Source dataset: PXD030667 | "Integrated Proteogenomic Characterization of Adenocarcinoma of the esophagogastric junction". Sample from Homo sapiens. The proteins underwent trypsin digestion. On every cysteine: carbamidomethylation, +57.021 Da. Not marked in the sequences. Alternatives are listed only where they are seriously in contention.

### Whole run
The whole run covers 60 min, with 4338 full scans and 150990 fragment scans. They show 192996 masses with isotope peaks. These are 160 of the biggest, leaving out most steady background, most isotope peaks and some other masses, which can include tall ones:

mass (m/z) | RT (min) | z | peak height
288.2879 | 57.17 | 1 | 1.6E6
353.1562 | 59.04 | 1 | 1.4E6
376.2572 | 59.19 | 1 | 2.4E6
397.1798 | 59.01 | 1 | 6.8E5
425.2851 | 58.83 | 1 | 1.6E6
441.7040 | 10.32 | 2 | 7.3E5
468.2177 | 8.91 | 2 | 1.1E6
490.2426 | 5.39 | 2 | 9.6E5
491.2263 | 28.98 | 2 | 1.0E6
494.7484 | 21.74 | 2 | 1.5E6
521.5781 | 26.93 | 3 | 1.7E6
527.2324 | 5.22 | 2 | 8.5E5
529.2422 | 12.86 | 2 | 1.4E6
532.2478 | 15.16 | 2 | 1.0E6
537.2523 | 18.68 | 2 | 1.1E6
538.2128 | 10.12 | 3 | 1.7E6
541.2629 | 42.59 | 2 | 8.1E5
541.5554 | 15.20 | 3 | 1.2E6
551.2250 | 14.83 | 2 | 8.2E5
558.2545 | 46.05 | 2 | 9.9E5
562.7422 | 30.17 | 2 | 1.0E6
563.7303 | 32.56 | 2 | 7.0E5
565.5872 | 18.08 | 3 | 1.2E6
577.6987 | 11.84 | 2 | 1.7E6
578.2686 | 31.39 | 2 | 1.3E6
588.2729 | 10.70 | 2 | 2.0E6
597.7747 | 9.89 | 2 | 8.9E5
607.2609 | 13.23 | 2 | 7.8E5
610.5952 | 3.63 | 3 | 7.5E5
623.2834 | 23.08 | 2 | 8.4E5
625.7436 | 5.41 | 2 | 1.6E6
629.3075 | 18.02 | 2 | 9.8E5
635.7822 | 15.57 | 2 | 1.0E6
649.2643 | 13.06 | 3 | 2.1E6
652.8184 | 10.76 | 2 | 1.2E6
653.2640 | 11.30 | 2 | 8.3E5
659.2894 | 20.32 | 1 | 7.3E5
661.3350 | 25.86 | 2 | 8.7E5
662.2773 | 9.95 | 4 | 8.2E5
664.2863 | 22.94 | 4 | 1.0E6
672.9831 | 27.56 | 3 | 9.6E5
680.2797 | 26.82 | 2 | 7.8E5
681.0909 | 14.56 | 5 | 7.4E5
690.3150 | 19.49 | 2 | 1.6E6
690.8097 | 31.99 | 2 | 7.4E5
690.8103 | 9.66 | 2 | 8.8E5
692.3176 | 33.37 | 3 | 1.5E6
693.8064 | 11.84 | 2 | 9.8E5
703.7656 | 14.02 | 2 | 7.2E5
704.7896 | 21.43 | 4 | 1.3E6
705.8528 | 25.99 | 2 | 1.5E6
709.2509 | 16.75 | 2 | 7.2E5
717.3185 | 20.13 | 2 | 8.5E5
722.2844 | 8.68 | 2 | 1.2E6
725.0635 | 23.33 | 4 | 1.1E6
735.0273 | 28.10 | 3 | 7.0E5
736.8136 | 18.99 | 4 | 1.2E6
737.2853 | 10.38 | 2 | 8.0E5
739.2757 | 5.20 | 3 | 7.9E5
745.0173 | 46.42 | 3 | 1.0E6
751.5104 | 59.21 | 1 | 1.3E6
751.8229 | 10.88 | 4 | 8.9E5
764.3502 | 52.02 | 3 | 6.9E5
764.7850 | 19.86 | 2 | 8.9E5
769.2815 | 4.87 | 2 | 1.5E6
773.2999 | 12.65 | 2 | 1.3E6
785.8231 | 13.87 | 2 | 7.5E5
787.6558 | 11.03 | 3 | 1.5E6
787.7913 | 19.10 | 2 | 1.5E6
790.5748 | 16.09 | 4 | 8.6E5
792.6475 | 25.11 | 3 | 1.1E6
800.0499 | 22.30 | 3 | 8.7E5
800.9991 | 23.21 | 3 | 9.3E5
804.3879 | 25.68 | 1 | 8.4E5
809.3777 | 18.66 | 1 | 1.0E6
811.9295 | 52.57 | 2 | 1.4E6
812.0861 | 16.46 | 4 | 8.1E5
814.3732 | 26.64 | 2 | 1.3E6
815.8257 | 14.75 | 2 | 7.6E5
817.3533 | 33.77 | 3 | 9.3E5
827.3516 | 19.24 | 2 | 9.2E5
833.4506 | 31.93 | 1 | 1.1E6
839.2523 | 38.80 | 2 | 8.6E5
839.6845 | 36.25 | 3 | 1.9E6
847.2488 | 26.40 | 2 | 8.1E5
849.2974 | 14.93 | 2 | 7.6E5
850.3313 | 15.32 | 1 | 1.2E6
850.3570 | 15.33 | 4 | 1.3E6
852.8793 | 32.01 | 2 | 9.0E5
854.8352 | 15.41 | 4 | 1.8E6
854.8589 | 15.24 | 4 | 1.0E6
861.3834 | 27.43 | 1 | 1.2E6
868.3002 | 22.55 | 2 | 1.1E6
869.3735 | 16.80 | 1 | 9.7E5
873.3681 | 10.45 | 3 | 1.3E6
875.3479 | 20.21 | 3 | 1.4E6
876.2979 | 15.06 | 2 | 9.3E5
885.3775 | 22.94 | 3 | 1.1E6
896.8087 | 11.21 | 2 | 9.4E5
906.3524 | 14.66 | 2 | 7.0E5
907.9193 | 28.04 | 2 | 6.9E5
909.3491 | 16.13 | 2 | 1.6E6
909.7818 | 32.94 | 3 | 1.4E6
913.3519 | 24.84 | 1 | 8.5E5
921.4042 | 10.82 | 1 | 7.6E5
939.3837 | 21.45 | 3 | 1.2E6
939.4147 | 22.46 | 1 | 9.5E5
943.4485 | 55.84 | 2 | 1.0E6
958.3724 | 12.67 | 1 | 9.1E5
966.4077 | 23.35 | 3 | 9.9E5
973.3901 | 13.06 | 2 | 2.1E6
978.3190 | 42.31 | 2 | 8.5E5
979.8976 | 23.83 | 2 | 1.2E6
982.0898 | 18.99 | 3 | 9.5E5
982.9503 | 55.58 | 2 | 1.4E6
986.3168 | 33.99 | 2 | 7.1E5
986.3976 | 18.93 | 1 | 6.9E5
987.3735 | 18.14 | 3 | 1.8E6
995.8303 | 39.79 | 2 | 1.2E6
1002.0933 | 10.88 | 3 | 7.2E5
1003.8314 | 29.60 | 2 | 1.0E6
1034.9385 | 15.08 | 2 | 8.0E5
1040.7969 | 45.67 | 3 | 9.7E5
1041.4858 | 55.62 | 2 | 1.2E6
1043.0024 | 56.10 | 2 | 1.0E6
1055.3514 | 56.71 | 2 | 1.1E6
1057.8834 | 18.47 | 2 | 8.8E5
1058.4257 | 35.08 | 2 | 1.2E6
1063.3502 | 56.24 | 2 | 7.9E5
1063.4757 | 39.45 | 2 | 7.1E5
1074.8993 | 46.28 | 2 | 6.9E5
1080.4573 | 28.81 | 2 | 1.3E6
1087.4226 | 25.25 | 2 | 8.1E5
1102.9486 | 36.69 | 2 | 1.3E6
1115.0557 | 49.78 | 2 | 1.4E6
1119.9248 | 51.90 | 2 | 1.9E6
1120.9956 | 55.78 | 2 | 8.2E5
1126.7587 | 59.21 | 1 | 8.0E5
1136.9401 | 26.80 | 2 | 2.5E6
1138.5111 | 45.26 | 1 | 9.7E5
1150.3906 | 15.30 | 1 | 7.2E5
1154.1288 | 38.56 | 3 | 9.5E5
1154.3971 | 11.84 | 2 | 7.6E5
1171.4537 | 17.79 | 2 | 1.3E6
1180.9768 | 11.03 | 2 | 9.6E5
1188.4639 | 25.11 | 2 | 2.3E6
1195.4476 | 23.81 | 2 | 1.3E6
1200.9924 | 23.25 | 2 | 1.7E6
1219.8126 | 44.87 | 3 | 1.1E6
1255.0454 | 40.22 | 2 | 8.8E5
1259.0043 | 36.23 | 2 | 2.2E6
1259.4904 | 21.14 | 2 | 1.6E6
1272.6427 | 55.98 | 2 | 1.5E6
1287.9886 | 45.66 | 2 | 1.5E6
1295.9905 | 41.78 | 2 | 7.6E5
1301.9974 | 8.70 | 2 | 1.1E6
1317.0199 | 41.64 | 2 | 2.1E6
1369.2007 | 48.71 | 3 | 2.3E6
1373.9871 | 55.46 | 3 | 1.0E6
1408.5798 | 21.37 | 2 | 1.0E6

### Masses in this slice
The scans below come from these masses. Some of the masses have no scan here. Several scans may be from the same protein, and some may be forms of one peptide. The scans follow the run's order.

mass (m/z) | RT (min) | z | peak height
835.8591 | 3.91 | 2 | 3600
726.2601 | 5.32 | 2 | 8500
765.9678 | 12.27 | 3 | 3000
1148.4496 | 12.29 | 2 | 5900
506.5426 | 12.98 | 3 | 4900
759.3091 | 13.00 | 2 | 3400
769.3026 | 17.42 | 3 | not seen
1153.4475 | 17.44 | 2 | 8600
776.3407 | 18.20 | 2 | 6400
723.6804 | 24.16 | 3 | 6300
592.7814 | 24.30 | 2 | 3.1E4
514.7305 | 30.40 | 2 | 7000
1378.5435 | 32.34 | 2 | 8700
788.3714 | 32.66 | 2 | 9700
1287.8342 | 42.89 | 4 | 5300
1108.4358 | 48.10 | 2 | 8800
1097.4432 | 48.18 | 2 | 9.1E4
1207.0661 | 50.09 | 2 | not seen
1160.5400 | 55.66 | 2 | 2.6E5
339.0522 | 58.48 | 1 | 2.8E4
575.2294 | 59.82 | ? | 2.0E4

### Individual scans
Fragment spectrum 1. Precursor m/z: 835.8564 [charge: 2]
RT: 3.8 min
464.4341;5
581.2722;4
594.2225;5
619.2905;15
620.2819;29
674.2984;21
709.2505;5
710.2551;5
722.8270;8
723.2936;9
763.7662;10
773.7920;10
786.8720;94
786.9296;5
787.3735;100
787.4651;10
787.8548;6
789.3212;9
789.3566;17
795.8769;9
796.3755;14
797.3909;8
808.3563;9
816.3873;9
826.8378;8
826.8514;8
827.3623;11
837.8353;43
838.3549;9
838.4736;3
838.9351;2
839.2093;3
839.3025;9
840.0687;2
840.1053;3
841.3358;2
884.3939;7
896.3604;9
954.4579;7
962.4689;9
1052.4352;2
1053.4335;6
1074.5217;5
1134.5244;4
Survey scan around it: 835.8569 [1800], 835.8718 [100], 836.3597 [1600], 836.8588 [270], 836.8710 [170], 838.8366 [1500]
Peak identities:
mz,ion
594.2225,b6
619.2905,y5
674.2984,y13-H3PO4^2
709.2505,b7
722.8270,y14-H3PO4^2
723.2936,y13^2
786.8720,prec-H3PO4^2
787.3735,prec-H3PO4^2 13C
816.3873,y7-H2O
826.8514,prec-H2O^2
827.3623,prec-NH3^2
954.4579,b10-H3PO4
962.4689,y8
1052.4352,b10
1134.5244,y10
Putative peptide: KPS(ph)GSGDQSKPNCTK (low, 60%); else KPSGS(ph)GDQSKPNCTK (very low, 30%)
The fragments leave the site open.

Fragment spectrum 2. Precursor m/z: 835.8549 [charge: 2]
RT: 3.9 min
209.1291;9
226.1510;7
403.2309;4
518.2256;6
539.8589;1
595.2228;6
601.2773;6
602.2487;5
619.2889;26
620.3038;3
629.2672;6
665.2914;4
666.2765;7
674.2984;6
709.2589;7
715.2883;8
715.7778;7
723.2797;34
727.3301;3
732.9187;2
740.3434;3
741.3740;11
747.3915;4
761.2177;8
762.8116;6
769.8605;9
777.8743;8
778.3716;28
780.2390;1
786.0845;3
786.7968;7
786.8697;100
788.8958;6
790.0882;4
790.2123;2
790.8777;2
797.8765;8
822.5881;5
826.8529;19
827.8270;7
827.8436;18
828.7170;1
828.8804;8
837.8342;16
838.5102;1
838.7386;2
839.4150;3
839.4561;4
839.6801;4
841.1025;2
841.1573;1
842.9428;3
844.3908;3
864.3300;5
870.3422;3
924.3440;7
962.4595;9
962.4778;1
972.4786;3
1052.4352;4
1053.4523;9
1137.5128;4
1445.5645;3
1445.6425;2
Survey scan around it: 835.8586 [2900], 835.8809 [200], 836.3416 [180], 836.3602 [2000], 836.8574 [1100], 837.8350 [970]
Peak identities:
mz,ion
209.1291,b2-NH3
226.1510,b2
601.2773,y5-H2O
602.2487,y5-NH3
619.2889,y5
674.2984,y13-H3PO4^2
709.2589,b7
723.2797,y13^2
747.3915,y6
762.8116,b14^2
786.8697,prec-H3PO4^2
826.8529,prec-H2O^2
924.3440,b9
962.4778,y8
1052.4352,b10
1445.5645,y13
Putative peptide: KPS(ph)GSGDQSKPNCTK (low, 50%); else KPSGS(ph)GDQSKPNCTK (low, 40%)
The fragments leave the site open.

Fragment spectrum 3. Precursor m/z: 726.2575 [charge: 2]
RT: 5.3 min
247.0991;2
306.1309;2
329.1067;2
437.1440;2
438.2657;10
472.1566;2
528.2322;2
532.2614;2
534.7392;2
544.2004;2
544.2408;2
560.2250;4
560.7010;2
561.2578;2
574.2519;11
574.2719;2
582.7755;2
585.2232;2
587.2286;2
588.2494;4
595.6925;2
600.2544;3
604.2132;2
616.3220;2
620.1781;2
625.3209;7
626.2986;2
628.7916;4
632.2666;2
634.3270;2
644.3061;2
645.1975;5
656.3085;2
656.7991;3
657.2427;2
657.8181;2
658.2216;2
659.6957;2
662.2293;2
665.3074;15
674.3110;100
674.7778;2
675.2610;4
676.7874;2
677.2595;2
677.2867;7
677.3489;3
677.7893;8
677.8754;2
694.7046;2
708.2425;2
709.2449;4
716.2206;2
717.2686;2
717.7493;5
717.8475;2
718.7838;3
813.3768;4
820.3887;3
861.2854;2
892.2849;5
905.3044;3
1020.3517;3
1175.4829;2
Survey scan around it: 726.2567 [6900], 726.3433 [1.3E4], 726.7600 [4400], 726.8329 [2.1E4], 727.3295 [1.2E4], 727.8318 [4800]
Peak identities:
mz,ion
247.0991,y2
560.2250,b5
645.1975,y7-NH3
657.2427,b6-H2O
658.2216,b6-NH3
662.2293,y7
675.2610,b6
717.2686,prec-H2O^2
717.7493,prec-NH3^2
892.2849,y9
905.3044,b8
1020.3517,y10
Putative peptide: TSDQQDDDGGEGNN (high, 90%)

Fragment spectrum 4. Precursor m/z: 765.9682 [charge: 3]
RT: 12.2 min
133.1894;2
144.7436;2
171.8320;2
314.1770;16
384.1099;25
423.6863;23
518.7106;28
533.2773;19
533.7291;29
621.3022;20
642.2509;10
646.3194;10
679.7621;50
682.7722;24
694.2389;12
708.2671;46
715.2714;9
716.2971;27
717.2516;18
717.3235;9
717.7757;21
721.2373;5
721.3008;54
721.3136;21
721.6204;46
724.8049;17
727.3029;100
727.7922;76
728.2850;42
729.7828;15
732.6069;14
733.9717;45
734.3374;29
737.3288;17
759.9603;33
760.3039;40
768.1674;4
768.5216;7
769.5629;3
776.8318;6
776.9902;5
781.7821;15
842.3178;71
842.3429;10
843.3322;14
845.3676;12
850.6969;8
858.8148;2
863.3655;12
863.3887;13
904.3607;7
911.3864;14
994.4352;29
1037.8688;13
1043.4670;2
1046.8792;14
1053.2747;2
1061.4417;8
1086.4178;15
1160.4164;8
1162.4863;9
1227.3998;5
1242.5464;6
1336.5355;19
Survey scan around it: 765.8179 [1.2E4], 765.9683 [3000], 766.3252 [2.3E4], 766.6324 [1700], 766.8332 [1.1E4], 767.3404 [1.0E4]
Peak identities:
mz,ion
423.6863,y8-NH3^2
518.7106,b10^2
533.2773,y5
642.2509,b6
708.2671,b13-H2O^2
717.2516,b13^2
717.3235,y7-NH3
721.2373,int PPTS(ph)EE
727.7922,y13^2
734.3374,y7
759.9603,prec-H2O^3
760.3039,prec-NH3^3
781.7821,b14^2
842.3178,b8
845.3676,y8-H2O
863.3887,y8
1037.8688,b19-H2O^2
1046.8792,b19^2
1061.4417,y19^2
1162.4863,y11-H3PO4
Putative peptide: SSTDNHEAPPTS(ph)EENSSNQGK (moderate, 70%); else SSTDNHEAPPT(ph)SEENSSNQGK (very low, 20%)
The fragments leave the site open.

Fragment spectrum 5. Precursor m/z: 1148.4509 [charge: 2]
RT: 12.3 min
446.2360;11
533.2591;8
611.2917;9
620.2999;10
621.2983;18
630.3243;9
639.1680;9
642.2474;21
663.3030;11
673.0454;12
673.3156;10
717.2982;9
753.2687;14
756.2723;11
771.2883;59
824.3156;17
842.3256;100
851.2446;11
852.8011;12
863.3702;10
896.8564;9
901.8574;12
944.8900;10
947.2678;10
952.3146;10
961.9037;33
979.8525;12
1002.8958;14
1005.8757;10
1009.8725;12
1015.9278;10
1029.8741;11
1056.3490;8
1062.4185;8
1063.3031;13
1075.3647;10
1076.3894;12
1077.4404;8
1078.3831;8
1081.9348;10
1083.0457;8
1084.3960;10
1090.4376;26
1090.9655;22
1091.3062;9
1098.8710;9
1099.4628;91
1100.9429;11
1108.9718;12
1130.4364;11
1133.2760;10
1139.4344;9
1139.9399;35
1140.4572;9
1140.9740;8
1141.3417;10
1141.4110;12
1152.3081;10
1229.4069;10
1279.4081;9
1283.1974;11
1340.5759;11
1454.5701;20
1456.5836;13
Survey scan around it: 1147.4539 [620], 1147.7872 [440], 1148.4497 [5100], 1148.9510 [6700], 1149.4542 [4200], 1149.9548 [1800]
Peak identities:
mz,ion
446.2360,y4
533.2591,y5
620.2999,y6
642.2474,b6
753.2687,b7-H2O
771.2883,b7
824.3156,b8-H2O
842.3256,b8
863.3702,y8
961.9037,y18-H3PO4^2
1099.4628,prec-H3PO4^2
1139.4344,prec-H2O^2
1139.9399,prec-NH3^2
1141.4110,y10-H2O
1454.5701,y13
Putative peptide: SSTDNHEAPPTS(ph)EENSSNQGK (moderate, 70%); else SSTDNHEAPPT(ph)SEENSSNQGK (very low, 15%)
The fragments leave the site open.

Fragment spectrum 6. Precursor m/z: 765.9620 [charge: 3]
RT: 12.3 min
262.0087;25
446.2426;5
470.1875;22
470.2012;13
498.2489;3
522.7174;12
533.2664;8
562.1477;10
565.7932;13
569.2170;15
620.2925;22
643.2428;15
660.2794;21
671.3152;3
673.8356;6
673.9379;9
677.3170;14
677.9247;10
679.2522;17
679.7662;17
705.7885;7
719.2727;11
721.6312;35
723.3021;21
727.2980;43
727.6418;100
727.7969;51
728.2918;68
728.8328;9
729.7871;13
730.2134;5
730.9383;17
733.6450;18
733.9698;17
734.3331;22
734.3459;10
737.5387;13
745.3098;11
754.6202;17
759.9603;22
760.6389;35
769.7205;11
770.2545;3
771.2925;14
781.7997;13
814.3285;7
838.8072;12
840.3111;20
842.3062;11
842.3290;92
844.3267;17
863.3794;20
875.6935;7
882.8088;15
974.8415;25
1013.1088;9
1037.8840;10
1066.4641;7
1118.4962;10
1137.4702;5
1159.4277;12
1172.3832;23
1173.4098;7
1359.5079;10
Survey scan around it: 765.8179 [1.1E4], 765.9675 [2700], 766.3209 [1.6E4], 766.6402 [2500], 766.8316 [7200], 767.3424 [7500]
Peak identities:
mz,ion
446.2426,y4
470.1875,b9^2
533.2664,y5
620.2925,y6
719.2727,y13-NH3^2
727.7969,y13^2
728.2918,y13^2 13C
734.3459,y7
759.9603,prec-H2O^3
771.2925,b7
781.7997,b14^2
814.3285,a8
838.8072,b15^2
842.3290,b8
863.3794,y8
1037.8840,b19-H2O^2
1137.4702,b11
1159.4277,y10
Putative peptide: SSTDNHEAPPTS(ph)EENSSNQGK (high, 90%)

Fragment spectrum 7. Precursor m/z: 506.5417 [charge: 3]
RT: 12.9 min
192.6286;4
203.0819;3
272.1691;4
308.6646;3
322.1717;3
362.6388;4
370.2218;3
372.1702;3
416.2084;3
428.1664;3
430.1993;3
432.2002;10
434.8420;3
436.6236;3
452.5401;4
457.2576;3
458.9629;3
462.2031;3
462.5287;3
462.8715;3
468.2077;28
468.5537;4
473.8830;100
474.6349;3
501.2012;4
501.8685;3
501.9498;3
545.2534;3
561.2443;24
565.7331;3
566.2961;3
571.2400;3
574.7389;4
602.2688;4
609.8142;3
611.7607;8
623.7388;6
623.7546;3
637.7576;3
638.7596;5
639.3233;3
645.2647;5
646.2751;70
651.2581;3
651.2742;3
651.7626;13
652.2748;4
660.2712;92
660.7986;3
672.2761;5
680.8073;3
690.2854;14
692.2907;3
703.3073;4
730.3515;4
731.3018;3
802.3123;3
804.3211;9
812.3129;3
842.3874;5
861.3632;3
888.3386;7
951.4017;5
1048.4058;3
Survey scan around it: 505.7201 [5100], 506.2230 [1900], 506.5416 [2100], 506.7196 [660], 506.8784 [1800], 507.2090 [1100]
Peak identities:
mz,ion
272.1691,y2
308.6646,b5-H3PO4^2
430.1993,b7-H3PO4^2
432.2002,y3
473.8830,prec-H3PO4^3
561.2443,y4
574.7389,b9-H3PO4^2
611.7607,y9^2
623.7388,b9^2
646.2751,y10-H3PO4^2
672.2761,y5-H2O
690.2854,y5
730.3515,b6-H3PO4
804.3211,y6
951.4017,y7
1048.4058,y8-H2O
Putative peptide: KS(ph)RDFNEECPR (very high, 99%)

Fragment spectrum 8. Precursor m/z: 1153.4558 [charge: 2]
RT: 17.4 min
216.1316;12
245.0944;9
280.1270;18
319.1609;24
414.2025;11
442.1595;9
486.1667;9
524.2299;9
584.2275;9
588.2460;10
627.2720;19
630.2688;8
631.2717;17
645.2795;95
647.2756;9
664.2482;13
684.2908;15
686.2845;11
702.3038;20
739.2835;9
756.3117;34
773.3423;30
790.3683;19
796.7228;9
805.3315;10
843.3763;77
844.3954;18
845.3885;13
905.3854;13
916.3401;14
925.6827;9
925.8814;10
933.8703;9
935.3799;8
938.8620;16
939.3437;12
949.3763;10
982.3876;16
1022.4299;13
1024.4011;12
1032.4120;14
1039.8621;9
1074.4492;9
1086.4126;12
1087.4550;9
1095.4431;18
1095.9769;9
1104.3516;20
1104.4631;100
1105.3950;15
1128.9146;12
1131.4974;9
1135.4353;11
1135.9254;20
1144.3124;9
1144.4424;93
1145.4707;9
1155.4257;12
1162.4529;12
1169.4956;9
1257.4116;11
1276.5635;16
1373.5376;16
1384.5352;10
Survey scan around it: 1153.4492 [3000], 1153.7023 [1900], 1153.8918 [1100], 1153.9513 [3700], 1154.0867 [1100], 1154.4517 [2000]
Peak identities:
mz,ion
319.1609,y3
442.1595,int PNDD
627.2720,y6-H2O
631.2717,b6
645.2795,y6
684.2908,b7-H2O
702.3038,b7
756.3117,b8-NH3
773.3423,b8
843.3763,y8
916.3401,b9-NH3
938.8620,y17^2
982.3876,y18^2
1024.4011,y9
1104.4631,prec-H3PO4^2
1144.4424,prec-H2O^2
1145.4707,b11
1373.5376,y12
Putative peptide: ENVSSNAACPDHT(ph)PTPNDDGK (high, 95%)

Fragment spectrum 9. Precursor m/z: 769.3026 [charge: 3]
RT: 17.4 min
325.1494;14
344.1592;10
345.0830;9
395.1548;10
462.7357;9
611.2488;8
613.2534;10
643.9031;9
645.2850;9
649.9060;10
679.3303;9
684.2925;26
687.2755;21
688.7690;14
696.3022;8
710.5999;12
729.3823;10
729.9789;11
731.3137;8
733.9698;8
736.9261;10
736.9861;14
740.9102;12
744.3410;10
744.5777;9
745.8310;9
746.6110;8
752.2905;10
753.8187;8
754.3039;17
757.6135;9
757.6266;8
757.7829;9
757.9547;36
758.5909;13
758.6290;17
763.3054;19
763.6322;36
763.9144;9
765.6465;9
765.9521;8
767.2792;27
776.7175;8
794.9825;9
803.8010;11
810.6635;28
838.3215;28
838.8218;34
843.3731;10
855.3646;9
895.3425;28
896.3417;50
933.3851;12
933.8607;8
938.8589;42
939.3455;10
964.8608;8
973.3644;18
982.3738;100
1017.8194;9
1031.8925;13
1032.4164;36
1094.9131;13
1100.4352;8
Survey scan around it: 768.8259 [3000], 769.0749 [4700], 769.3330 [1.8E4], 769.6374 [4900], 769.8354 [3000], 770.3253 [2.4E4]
Same neutral mass as scan 8, at another charge and at about the same time. Recurring here: that scan's y6, y8, y17^2 and y18^2.
Peak identities:
mz,ion
325.1494,b3-H2O
613.2534,b6-H2O
645.2850,y6
684.2925,b7-H2O
687.2755,y12^2
753.8187,y14-H3PO4^2
763.3054,prec-H2O^3
763.6322,prec-NH3^3
767.2792,y13^2
838.3215,y15^2
838.8218,y15^2 13C
843.3731,y8
895.3425,y16^2
933.3851,b9
938.8589,y17^2
973.3644,y18-H2O^2
982.3738,y18^2
1031.8925,y19^2
Putative peptide: ENVSSNAACPDHT(ph)PTPNDDGK (moderate, 65%); else ENVSSNAACPDHTPT(ph)PNDDGK (very low, 35%)
The fragments leave the site open.

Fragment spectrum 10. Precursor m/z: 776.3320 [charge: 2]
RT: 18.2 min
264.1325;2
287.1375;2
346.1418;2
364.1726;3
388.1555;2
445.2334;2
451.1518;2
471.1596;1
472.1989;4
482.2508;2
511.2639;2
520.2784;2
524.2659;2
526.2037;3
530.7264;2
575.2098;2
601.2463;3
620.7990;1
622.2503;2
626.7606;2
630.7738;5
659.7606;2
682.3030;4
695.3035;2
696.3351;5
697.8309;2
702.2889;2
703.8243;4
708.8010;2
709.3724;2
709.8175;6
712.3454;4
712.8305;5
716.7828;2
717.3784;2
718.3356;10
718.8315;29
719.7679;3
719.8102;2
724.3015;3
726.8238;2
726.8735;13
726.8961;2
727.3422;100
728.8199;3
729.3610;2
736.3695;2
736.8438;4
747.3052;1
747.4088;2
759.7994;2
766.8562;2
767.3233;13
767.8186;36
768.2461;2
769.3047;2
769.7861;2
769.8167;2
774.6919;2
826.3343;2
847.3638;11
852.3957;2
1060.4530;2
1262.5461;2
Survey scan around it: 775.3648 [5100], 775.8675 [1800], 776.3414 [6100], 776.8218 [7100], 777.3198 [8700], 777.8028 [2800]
Peak identities:
mz,ion
264.1325,a2
346.1418,b3-NH3
526.2037,y4
530.7264,y8^2
622.2503,y10-NH3^2
630.7738,y10^2
682.3030,y5
727.3422,prec-H3PO4^2
767.3233,prec-H2O^2
767.8186,prec-NH3^2
769.3047,b6
1060.4530,y8
Putative peptide: QYAENYTRPS(ph)SR (low, 45%); else QYAENYTRPSS(ph)R (low, 45%)
The fragments leave the site open.

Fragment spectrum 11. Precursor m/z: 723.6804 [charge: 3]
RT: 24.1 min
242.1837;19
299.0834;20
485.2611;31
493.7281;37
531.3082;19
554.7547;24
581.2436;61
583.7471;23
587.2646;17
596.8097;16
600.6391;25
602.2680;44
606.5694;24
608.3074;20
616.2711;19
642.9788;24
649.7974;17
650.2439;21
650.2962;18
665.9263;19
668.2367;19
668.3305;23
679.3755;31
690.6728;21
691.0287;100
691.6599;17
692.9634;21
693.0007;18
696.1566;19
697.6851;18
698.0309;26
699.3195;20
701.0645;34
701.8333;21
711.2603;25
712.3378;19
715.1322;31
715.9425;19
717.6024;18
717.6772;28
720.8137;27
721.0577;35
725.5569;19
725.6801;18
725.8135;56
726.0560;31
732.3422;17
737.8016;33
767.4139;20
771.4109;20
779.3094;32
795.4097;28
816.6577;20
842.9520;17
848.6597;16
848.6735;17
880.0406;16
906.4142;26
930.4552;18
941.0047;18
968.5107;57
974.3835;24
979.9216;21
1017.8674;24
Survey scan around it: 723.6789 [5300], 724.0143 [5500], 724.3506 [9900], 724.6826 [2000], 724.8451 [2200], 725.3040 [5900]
Peak identities:
mz,ion
581.2436,b5
596.8097,y11^2
649.7974,b12^2
650.2962,b12^2 13C
679.3755,b7-H3PO4
691.0287,prec-H3PO4^3
699.3195,b13^2
717.6772,prec-H2O^3
906.4142,b8
968.5107,y9
Putative peptide: VGSRT(ph)PVEASHPVENASVPR (very low, 20%); else VGS(ph)RTPVEASHPVENASVPR (very low, 20%)
The fragments leave the site open.

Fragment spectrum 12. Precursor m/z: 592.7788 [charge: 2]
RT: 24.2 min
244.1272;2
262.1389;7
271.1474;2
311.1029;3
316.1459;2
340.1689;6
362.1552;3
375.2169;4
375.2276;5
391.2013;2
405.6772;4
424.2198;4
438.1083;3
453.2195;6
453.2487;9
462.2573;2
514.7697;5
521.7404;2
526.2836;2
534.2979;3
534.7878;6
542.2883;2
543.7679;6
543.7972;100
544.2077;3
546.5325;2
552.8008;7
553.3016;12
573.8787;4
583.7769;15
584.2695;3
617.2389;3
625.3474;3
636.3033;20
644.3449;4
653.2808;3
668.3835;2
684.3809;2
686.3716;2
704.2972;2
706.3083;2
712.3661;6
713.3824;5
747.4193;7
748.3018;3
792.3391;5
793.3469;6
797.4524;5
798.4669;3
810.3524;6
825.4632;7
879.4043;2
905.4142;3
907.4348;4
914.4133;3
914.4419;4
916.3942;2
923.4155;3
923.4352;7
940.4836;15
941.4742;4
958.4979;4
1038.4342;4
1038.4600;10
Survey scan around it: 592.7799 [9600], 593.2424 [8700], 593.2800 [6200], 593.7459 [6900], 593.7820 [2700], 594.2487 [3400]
Peak identities:
mz,ion
244.1272,y2-H2O
262.1389,y2
271.1474,b2
340.1689,b3-H3PO4
375.2276,y3
405.6772,b7^2
453.2195,b8-H2O^2
453.2487,b4-H3PO4
462.2573,y4
543.7972,prec-H3PO4^2
583.7769,prec-H2O^2
584.2695,prec-NH3^2
625.3474,b6-H3PO4
712.3661,b7-H3PO4
747.4193,y7
792.3391,b7-H2O
810.3524,b7
825.4632,b8-H3PO4
905.4142,b8-H2O
914.4133,y8
923.4352,b8
940.4836,b9-H3PO4
1038.4600,b9
Putative peptide: RNS(ph)LTASLDK (very high, 98%)

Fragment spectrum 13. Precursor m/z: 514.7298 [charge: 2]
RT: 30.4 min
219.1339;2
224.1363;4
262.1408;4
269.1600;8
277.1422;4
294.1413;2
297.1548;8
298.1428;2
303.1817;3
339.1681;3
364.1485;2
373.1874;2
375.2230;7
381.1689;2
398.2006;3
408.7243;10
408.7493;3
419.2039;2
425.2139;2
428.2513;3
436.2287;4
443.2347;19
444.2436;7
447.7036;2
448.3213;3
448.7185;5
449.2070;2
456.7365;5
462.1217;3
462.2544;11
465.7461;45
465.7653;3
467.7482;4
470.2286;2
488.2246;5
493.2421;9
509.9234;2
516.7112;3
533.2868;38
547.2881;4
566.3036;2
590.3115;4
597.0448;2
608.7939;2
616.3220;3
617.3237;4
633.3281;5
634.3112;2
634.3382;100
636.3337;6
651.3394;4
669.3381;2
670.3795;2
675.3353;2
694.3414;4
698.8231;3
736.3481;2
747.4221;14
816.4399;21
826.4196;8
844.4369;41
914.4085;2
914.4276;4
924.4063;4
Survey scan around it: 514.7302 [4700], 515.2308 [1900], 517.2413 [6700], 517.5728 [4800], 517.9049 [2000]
Against scan 12, the neutral mass is about 156.10 Da lighter. Recurring here: that scan's y2, y3, y4, y7 and y8.
Peak identities:
mz,ion
262.1408,y2
297.1548,b3-H3PO4
375.2230,y3
398.2006,b4-H3PO4
408.7243,y8-H3PO4^2
444.2436,y4-H2O
462.2544,y4
465.7461,prec-H3PO4^2
533.2868,y5
616.3220,y6-H2O
634.3382,y6
747.4221,y7
816.4399,y8-H3PO4
914.4276,y8
Putative peptide: NS(ph)LTASLDK (very high, 99%)

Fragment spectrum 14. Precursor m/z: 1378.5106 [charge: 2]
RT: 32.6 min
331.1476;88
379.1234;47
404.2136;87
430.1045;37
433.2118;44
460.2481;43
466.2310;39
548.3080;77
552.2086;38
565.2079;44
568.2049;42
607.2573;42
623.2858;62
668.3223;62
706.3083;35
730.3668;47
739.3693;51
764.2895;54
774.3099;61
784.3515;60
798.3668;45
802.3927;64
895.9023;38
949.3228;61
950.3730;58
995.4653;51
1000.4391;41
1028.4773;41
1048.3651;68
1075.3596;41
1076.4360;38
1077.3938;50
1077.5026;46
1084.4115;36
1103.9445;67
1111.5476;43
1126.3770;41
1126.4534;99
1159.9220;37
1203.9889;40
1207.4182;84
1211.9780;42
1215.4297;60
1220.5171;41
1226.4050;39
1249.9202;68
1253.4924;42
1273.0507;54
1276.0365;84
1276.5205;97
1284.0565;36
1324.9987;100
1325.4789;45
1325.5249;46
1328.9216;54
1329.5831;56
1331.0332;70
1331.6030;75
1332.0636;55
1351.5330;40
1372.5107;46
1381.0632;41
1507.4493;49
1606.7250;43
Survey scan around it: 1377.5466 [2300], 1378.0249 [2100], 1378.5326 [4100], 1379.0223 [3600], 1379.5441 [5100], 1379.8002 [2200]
Peak identities: none made
Putative peptide: unidentified

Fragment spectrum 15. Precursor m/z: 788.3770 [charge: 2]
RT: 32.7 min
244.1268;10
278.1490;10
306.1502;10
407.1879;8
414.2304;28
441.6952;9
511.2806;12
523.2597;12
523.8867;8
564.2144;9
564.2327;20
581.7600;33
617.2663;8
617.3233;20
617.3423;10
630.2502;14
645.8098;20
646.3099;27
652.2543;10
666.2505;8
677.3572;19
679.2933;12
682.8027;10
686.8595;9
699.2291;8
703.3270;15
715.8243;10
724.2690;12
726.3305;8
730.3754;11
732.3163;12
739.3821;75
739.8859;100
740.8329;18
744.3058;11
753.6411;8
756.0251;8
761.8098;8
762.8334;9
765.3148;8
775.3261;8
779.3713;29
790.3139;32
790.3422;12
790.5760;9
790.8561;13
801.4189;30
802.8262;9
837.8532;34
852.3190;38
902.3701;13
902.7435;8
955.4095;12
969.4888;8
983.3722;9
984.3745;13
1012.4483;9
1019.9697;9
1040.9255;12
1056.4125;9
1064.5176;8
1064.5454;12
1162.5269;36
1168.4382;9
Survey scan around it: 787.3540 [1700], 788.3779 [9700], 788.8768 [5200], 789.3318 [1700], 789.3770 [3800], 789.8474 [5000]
Peak identities:
mz,ion
278.1490,y2
407.1879,y3
414.2304,b4
511.2806,b5
581.7600,y10^2
617.3233,y5
645.8098,y11^2
646.3099,y11^2 13C
677.3572,b7-H3PO4
703.3270,y12^2
739.3821,prec-H3PO4^2
739.8859,prec-H3PO4^2 13C
775.3261,b7
779.3713,prec-H2O^2
801.4189,y7
1064.5454,y10-H3PO4
1162.5269,y10
Putative peptide: AVDKPPS(ph)PSPIEMK (high, 95%)

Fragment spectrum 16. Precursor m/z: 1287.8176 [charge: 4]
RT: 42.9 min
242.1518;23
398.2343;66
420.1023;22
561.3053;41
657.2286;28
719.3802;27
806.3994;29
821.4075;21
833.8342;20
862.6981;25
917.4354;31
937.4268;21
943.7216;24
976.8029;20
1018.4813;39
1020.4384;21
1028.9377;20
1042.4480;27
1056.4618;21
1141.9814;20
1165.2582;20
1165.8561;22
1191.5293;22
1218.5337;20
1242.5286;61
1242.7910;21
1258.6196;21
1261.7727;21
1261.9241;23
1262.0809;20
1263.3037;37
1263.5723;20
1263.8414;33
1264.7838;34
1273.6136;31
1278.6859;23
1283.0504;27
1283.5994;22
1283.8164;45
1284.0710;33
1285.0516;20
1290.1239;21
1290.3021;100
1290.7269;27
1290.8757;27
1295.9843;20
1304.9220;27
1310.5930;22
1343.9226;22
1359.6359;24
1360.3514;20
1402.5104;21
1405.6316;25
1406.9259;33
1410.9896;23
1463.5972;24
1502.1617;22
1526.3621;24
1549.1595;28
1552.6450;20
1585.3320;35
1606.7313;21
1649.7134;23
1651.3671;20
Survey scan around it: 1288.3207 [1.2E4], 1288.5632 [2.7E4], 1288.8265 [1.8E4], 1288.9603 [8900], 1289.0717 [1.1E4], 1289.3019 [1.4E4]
Peak identities: none made
Putative peptide: no peptide assigned

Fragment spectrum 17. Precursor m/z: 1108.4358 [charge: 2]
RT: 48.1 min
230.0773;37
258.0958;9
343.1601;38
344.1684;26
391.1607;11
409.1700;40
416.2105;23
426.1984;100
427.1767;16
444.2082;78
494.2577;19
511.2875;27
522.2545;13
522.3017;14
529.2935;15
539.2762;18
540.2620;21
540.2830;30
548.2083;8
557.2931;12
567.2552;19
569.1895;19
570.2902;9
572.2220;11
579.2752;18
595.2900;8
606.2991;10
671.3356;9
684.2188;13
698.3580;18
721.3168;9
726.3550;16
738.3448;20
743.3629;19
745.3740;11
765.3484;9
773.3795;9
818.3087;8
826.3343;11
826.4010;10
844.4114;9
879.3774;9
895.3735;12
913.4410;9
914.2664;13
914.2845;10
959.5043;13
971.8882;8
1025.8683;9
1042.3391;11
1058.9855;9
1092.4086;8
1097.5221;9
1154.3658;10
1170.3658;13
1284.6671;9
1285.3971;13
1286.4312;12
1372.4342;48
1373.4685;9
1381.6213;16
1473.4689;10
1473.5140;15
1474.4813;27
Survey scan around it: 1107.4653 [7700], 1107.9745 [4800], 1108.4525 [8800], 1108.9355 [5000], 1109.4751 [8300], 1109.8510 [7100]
Peak identities:
mz,ion
230.0773,b2
343.1601,b3
416.2105,a4
426.1984,b4-H2O
427.1767,b4-NH3
444.2082,b4
529.2935,a5
539.2762,b5-H2O
540.2620,b5-NH3
557.2931,b5
569.1895,y6
684.2188,y7
726.3550,b6-NH3
743.3629,b6
826.4010,b7-H2O
844.4114,b7
913.4410,b8-H2O
914.2664,y9
1042.3391,y10
1285.3971,y12
1372.4342,y13
1473.5140,y14
Putative peptide: DNLTLWTSDQQDDDGGEGNN plus a sodium ion in place of a proton (+21.982 Da), site not determined (high, 90%)

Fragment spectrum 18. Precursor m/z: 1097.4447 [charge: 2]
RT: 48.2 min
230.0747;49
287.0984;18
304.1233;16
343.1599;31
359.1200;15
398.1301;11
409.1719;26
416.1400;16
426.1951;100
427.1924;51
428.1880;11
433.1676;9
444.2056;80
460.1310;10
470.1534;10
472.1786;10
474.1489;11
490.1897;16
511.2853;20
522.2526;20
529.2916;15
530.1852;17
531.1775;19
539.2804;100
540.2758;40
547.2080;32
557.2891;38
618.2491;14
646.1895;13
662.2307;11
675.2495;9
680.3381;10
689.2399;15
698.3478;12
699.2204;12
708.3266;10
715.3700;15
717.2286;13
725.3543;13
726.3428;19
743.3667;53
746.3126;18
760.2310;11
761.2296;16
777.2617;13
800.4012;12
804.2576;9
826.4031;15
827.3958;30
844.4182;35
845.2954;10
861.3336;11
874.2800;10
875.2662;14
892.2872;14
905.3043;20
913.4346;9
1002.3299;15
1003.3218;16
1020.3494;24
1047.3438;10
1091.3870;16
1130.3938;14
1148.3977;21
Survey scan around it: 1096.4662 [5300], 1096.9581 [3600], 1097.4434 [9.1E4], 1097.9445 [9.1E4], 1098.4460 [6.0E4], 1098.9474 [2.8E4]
Relative to scan 17, this peptide measures about 21.98 Da lighter. The peaks in common include scan 17's b2, b3, b4, b5, b6 and b7. Shifted by that mass: that scan's y6 to 547.2080, y7 to 662.2307, y9 to 892.2872, y10 to 1020.3494.
Peak identities:
mz,ion
230.0747,b2
287.0984,y3-NH3
304.1233,y3
343.1599,b3
359.1200,int QDD
416.1400,y4-NH3
426.1951,b4-H2O
433.1676,y4
444.2056,b4
472.1786,y5-H2O
490.1897,y5
529.2916,a5
530.1852,y6-NH3
539.2804,b5-H2O
547.2080,y6
557.2891,b5
662.2307,y7
715.3700,a6
725.3543,b6-H2O
726.3428,b6-NH3
743.3667,b6
760.2310,y8-NH3
777.2617,y8
826.4031,b7-H2O
827.3958,b7-NH3
844.4182,b7
874.2800,y9-H2O
875.2662,y9-NH3
892.2872,y9
913.4346,b8-H2O
1002.3299,y10-H2O
1003.3218,y10-NH3
1020.3494,y10
1130.3938,y11-H2O
1148.3977,y11
Putative peptide: DNLTLWTSDQQDDDGGEGNN (very high, 99%)

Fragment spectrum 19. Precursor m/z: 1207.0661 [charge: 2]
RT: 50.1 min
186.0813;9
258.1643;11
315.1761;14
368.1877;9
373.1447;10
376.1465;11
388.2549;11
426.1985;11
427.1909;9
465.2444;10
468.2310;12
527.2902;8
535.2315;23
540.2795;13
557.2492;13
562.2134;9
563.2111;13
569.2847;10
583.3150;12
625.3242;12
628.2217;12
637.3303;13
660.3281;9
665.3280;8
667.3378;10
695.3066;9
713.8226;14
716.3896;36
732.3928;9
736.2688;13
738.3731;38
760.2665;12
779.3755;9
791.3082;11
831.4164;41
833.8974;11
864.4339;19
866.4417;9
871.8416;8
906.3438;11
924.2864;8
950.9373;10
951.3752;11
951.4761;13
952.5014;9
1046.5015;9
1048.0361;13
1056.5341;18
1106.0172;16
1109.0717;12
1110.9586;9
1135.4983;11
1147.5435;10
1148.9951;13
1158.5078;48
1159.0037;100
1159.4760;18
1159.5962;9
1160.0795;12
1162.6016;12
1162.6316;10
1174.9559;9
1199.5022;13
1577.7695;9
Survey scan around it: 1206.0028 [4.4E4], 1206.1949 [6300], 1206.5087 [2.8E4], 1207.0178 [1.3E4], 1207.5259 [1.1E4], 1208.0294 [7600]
Peak identities: none made
Putative peptide: unidentified

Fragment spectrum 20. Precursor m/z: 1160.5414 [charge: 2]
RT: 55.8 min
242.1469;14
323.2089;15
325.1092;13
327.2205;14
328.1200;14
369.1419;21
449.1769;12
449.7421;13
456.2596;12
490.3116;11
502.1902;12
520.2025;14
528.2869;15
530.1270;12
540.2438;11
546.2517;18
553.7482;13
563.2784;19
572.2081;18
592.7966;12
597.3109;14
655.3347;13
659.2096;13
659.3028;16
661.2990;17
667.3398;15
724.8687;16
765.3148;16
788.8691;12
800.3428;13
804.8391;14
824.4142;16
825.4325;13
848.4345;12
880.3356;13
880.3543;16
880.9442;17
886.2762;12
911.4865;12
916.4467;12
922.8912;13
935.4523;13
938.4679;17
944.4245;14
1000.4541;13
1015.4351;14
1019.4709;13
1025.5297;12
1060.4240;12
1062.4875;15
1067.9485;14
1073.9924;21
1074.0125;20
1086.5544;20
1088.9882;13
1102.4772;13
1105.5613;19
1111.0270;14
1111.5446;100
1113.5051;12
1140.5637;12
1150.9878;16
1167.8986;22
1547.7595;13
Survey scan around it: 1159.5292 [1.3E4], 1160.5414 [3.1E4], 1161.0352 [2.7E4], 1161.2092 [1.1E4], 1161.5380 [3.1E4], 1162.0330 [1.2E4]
Peak identities:
mz,ion
546.2517,y5-NH3
563.2784,y5
667.3398,b6-H3PO4
765.3148,b6
880.3356,b7
938.4679,y8
1111.5446,prec-H3PO4^2
Putative peptide: KKS(ph)EPDDELLFDFLNSSQK (low, 60%)

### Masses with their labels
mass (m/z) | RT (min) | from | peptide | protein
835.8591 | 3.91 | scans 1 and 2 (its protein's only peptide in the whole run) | KPS(ph)GSGDQSKPNCTK (site uncertain) | DNAJB14 (rests on one peptide)
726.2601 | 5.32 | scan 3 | TSDQQDDDGGEGNN | YWHAG
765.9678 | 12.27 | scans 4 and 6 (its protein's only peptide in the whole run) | SSTDNHEAPPTS(ph)EENSSNQGK | MUCL3 (rests on one peptide)
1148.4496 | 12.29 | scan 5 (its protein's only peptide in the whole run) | SSTDNHEAPPTS(ph)EENSSNQGK (site uncertain) | MUCL3 (rests on one peptide)
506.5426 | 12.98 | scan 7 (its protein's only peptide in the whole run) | KS(ph)RDFNEECPR | ILK (rests on one peptide)
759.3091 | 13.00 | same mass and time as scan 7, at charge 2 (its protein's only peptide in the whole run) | KS(ph)RDFNEECPR | ILK (rests on one peptide)
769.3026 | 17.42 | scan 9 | ENVSSNAACPDHT(ph)PTPNDDGK (site uncertain) | GOLGA5
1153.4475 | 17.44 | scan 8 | ENVSSNAACPDHT(ph)PTPNDDGK | GOLGA5
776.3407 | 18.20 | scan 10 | QYAENYTRPS(ph)SR (site uncertain) | LRRFIP2
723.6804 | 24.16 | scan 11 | VGSRT(ph)PVEASHPVENASVPR (only a guess) | GOLGA5, if the peptide is right
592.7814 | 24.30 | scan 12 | RNS(ph)LTASLDK | SYTL2
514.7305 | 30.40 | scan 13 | NS(ph)LTASLDK | SYTL2
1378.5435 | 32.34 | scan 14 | not assigned | -
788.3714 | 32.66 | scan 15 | AVDKPPS(ph)PSPIEMK | BCL11A
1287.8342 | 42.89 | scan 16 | not assigned | -
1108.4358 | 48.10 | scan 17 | DNLTLWTSDQQDDDGGEGNN and a sodium ion in place of a proton (+21.982 Da), position not fixed by the fragments | YWHAG
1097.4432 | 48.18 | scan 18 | DNLTLWTSDQQDDDGGEGNN | YWHAG
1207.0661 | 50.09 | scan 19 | not assigned | -
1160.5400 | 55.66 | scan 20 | KKS(ph)EPDDELLFDFLNSSQK (uncertain) | GOLGA5, if the peptide is right
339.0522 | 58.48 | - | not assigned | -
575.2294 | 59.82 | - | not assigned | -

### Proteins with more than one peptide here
- Scans 3, 17 and 18: 2 peptides of 14-3-3 protein gamma (YWHAG, P61981). These scans cover residues 228-247 of its 247 residues.
- Scans 12 and 13: 2 peptides of Isoform 5 of Synaptotagmin-like protein 2 (SYTL2, Q9HCH5-7). These scans cover residues 239-248 of its 1256 residues.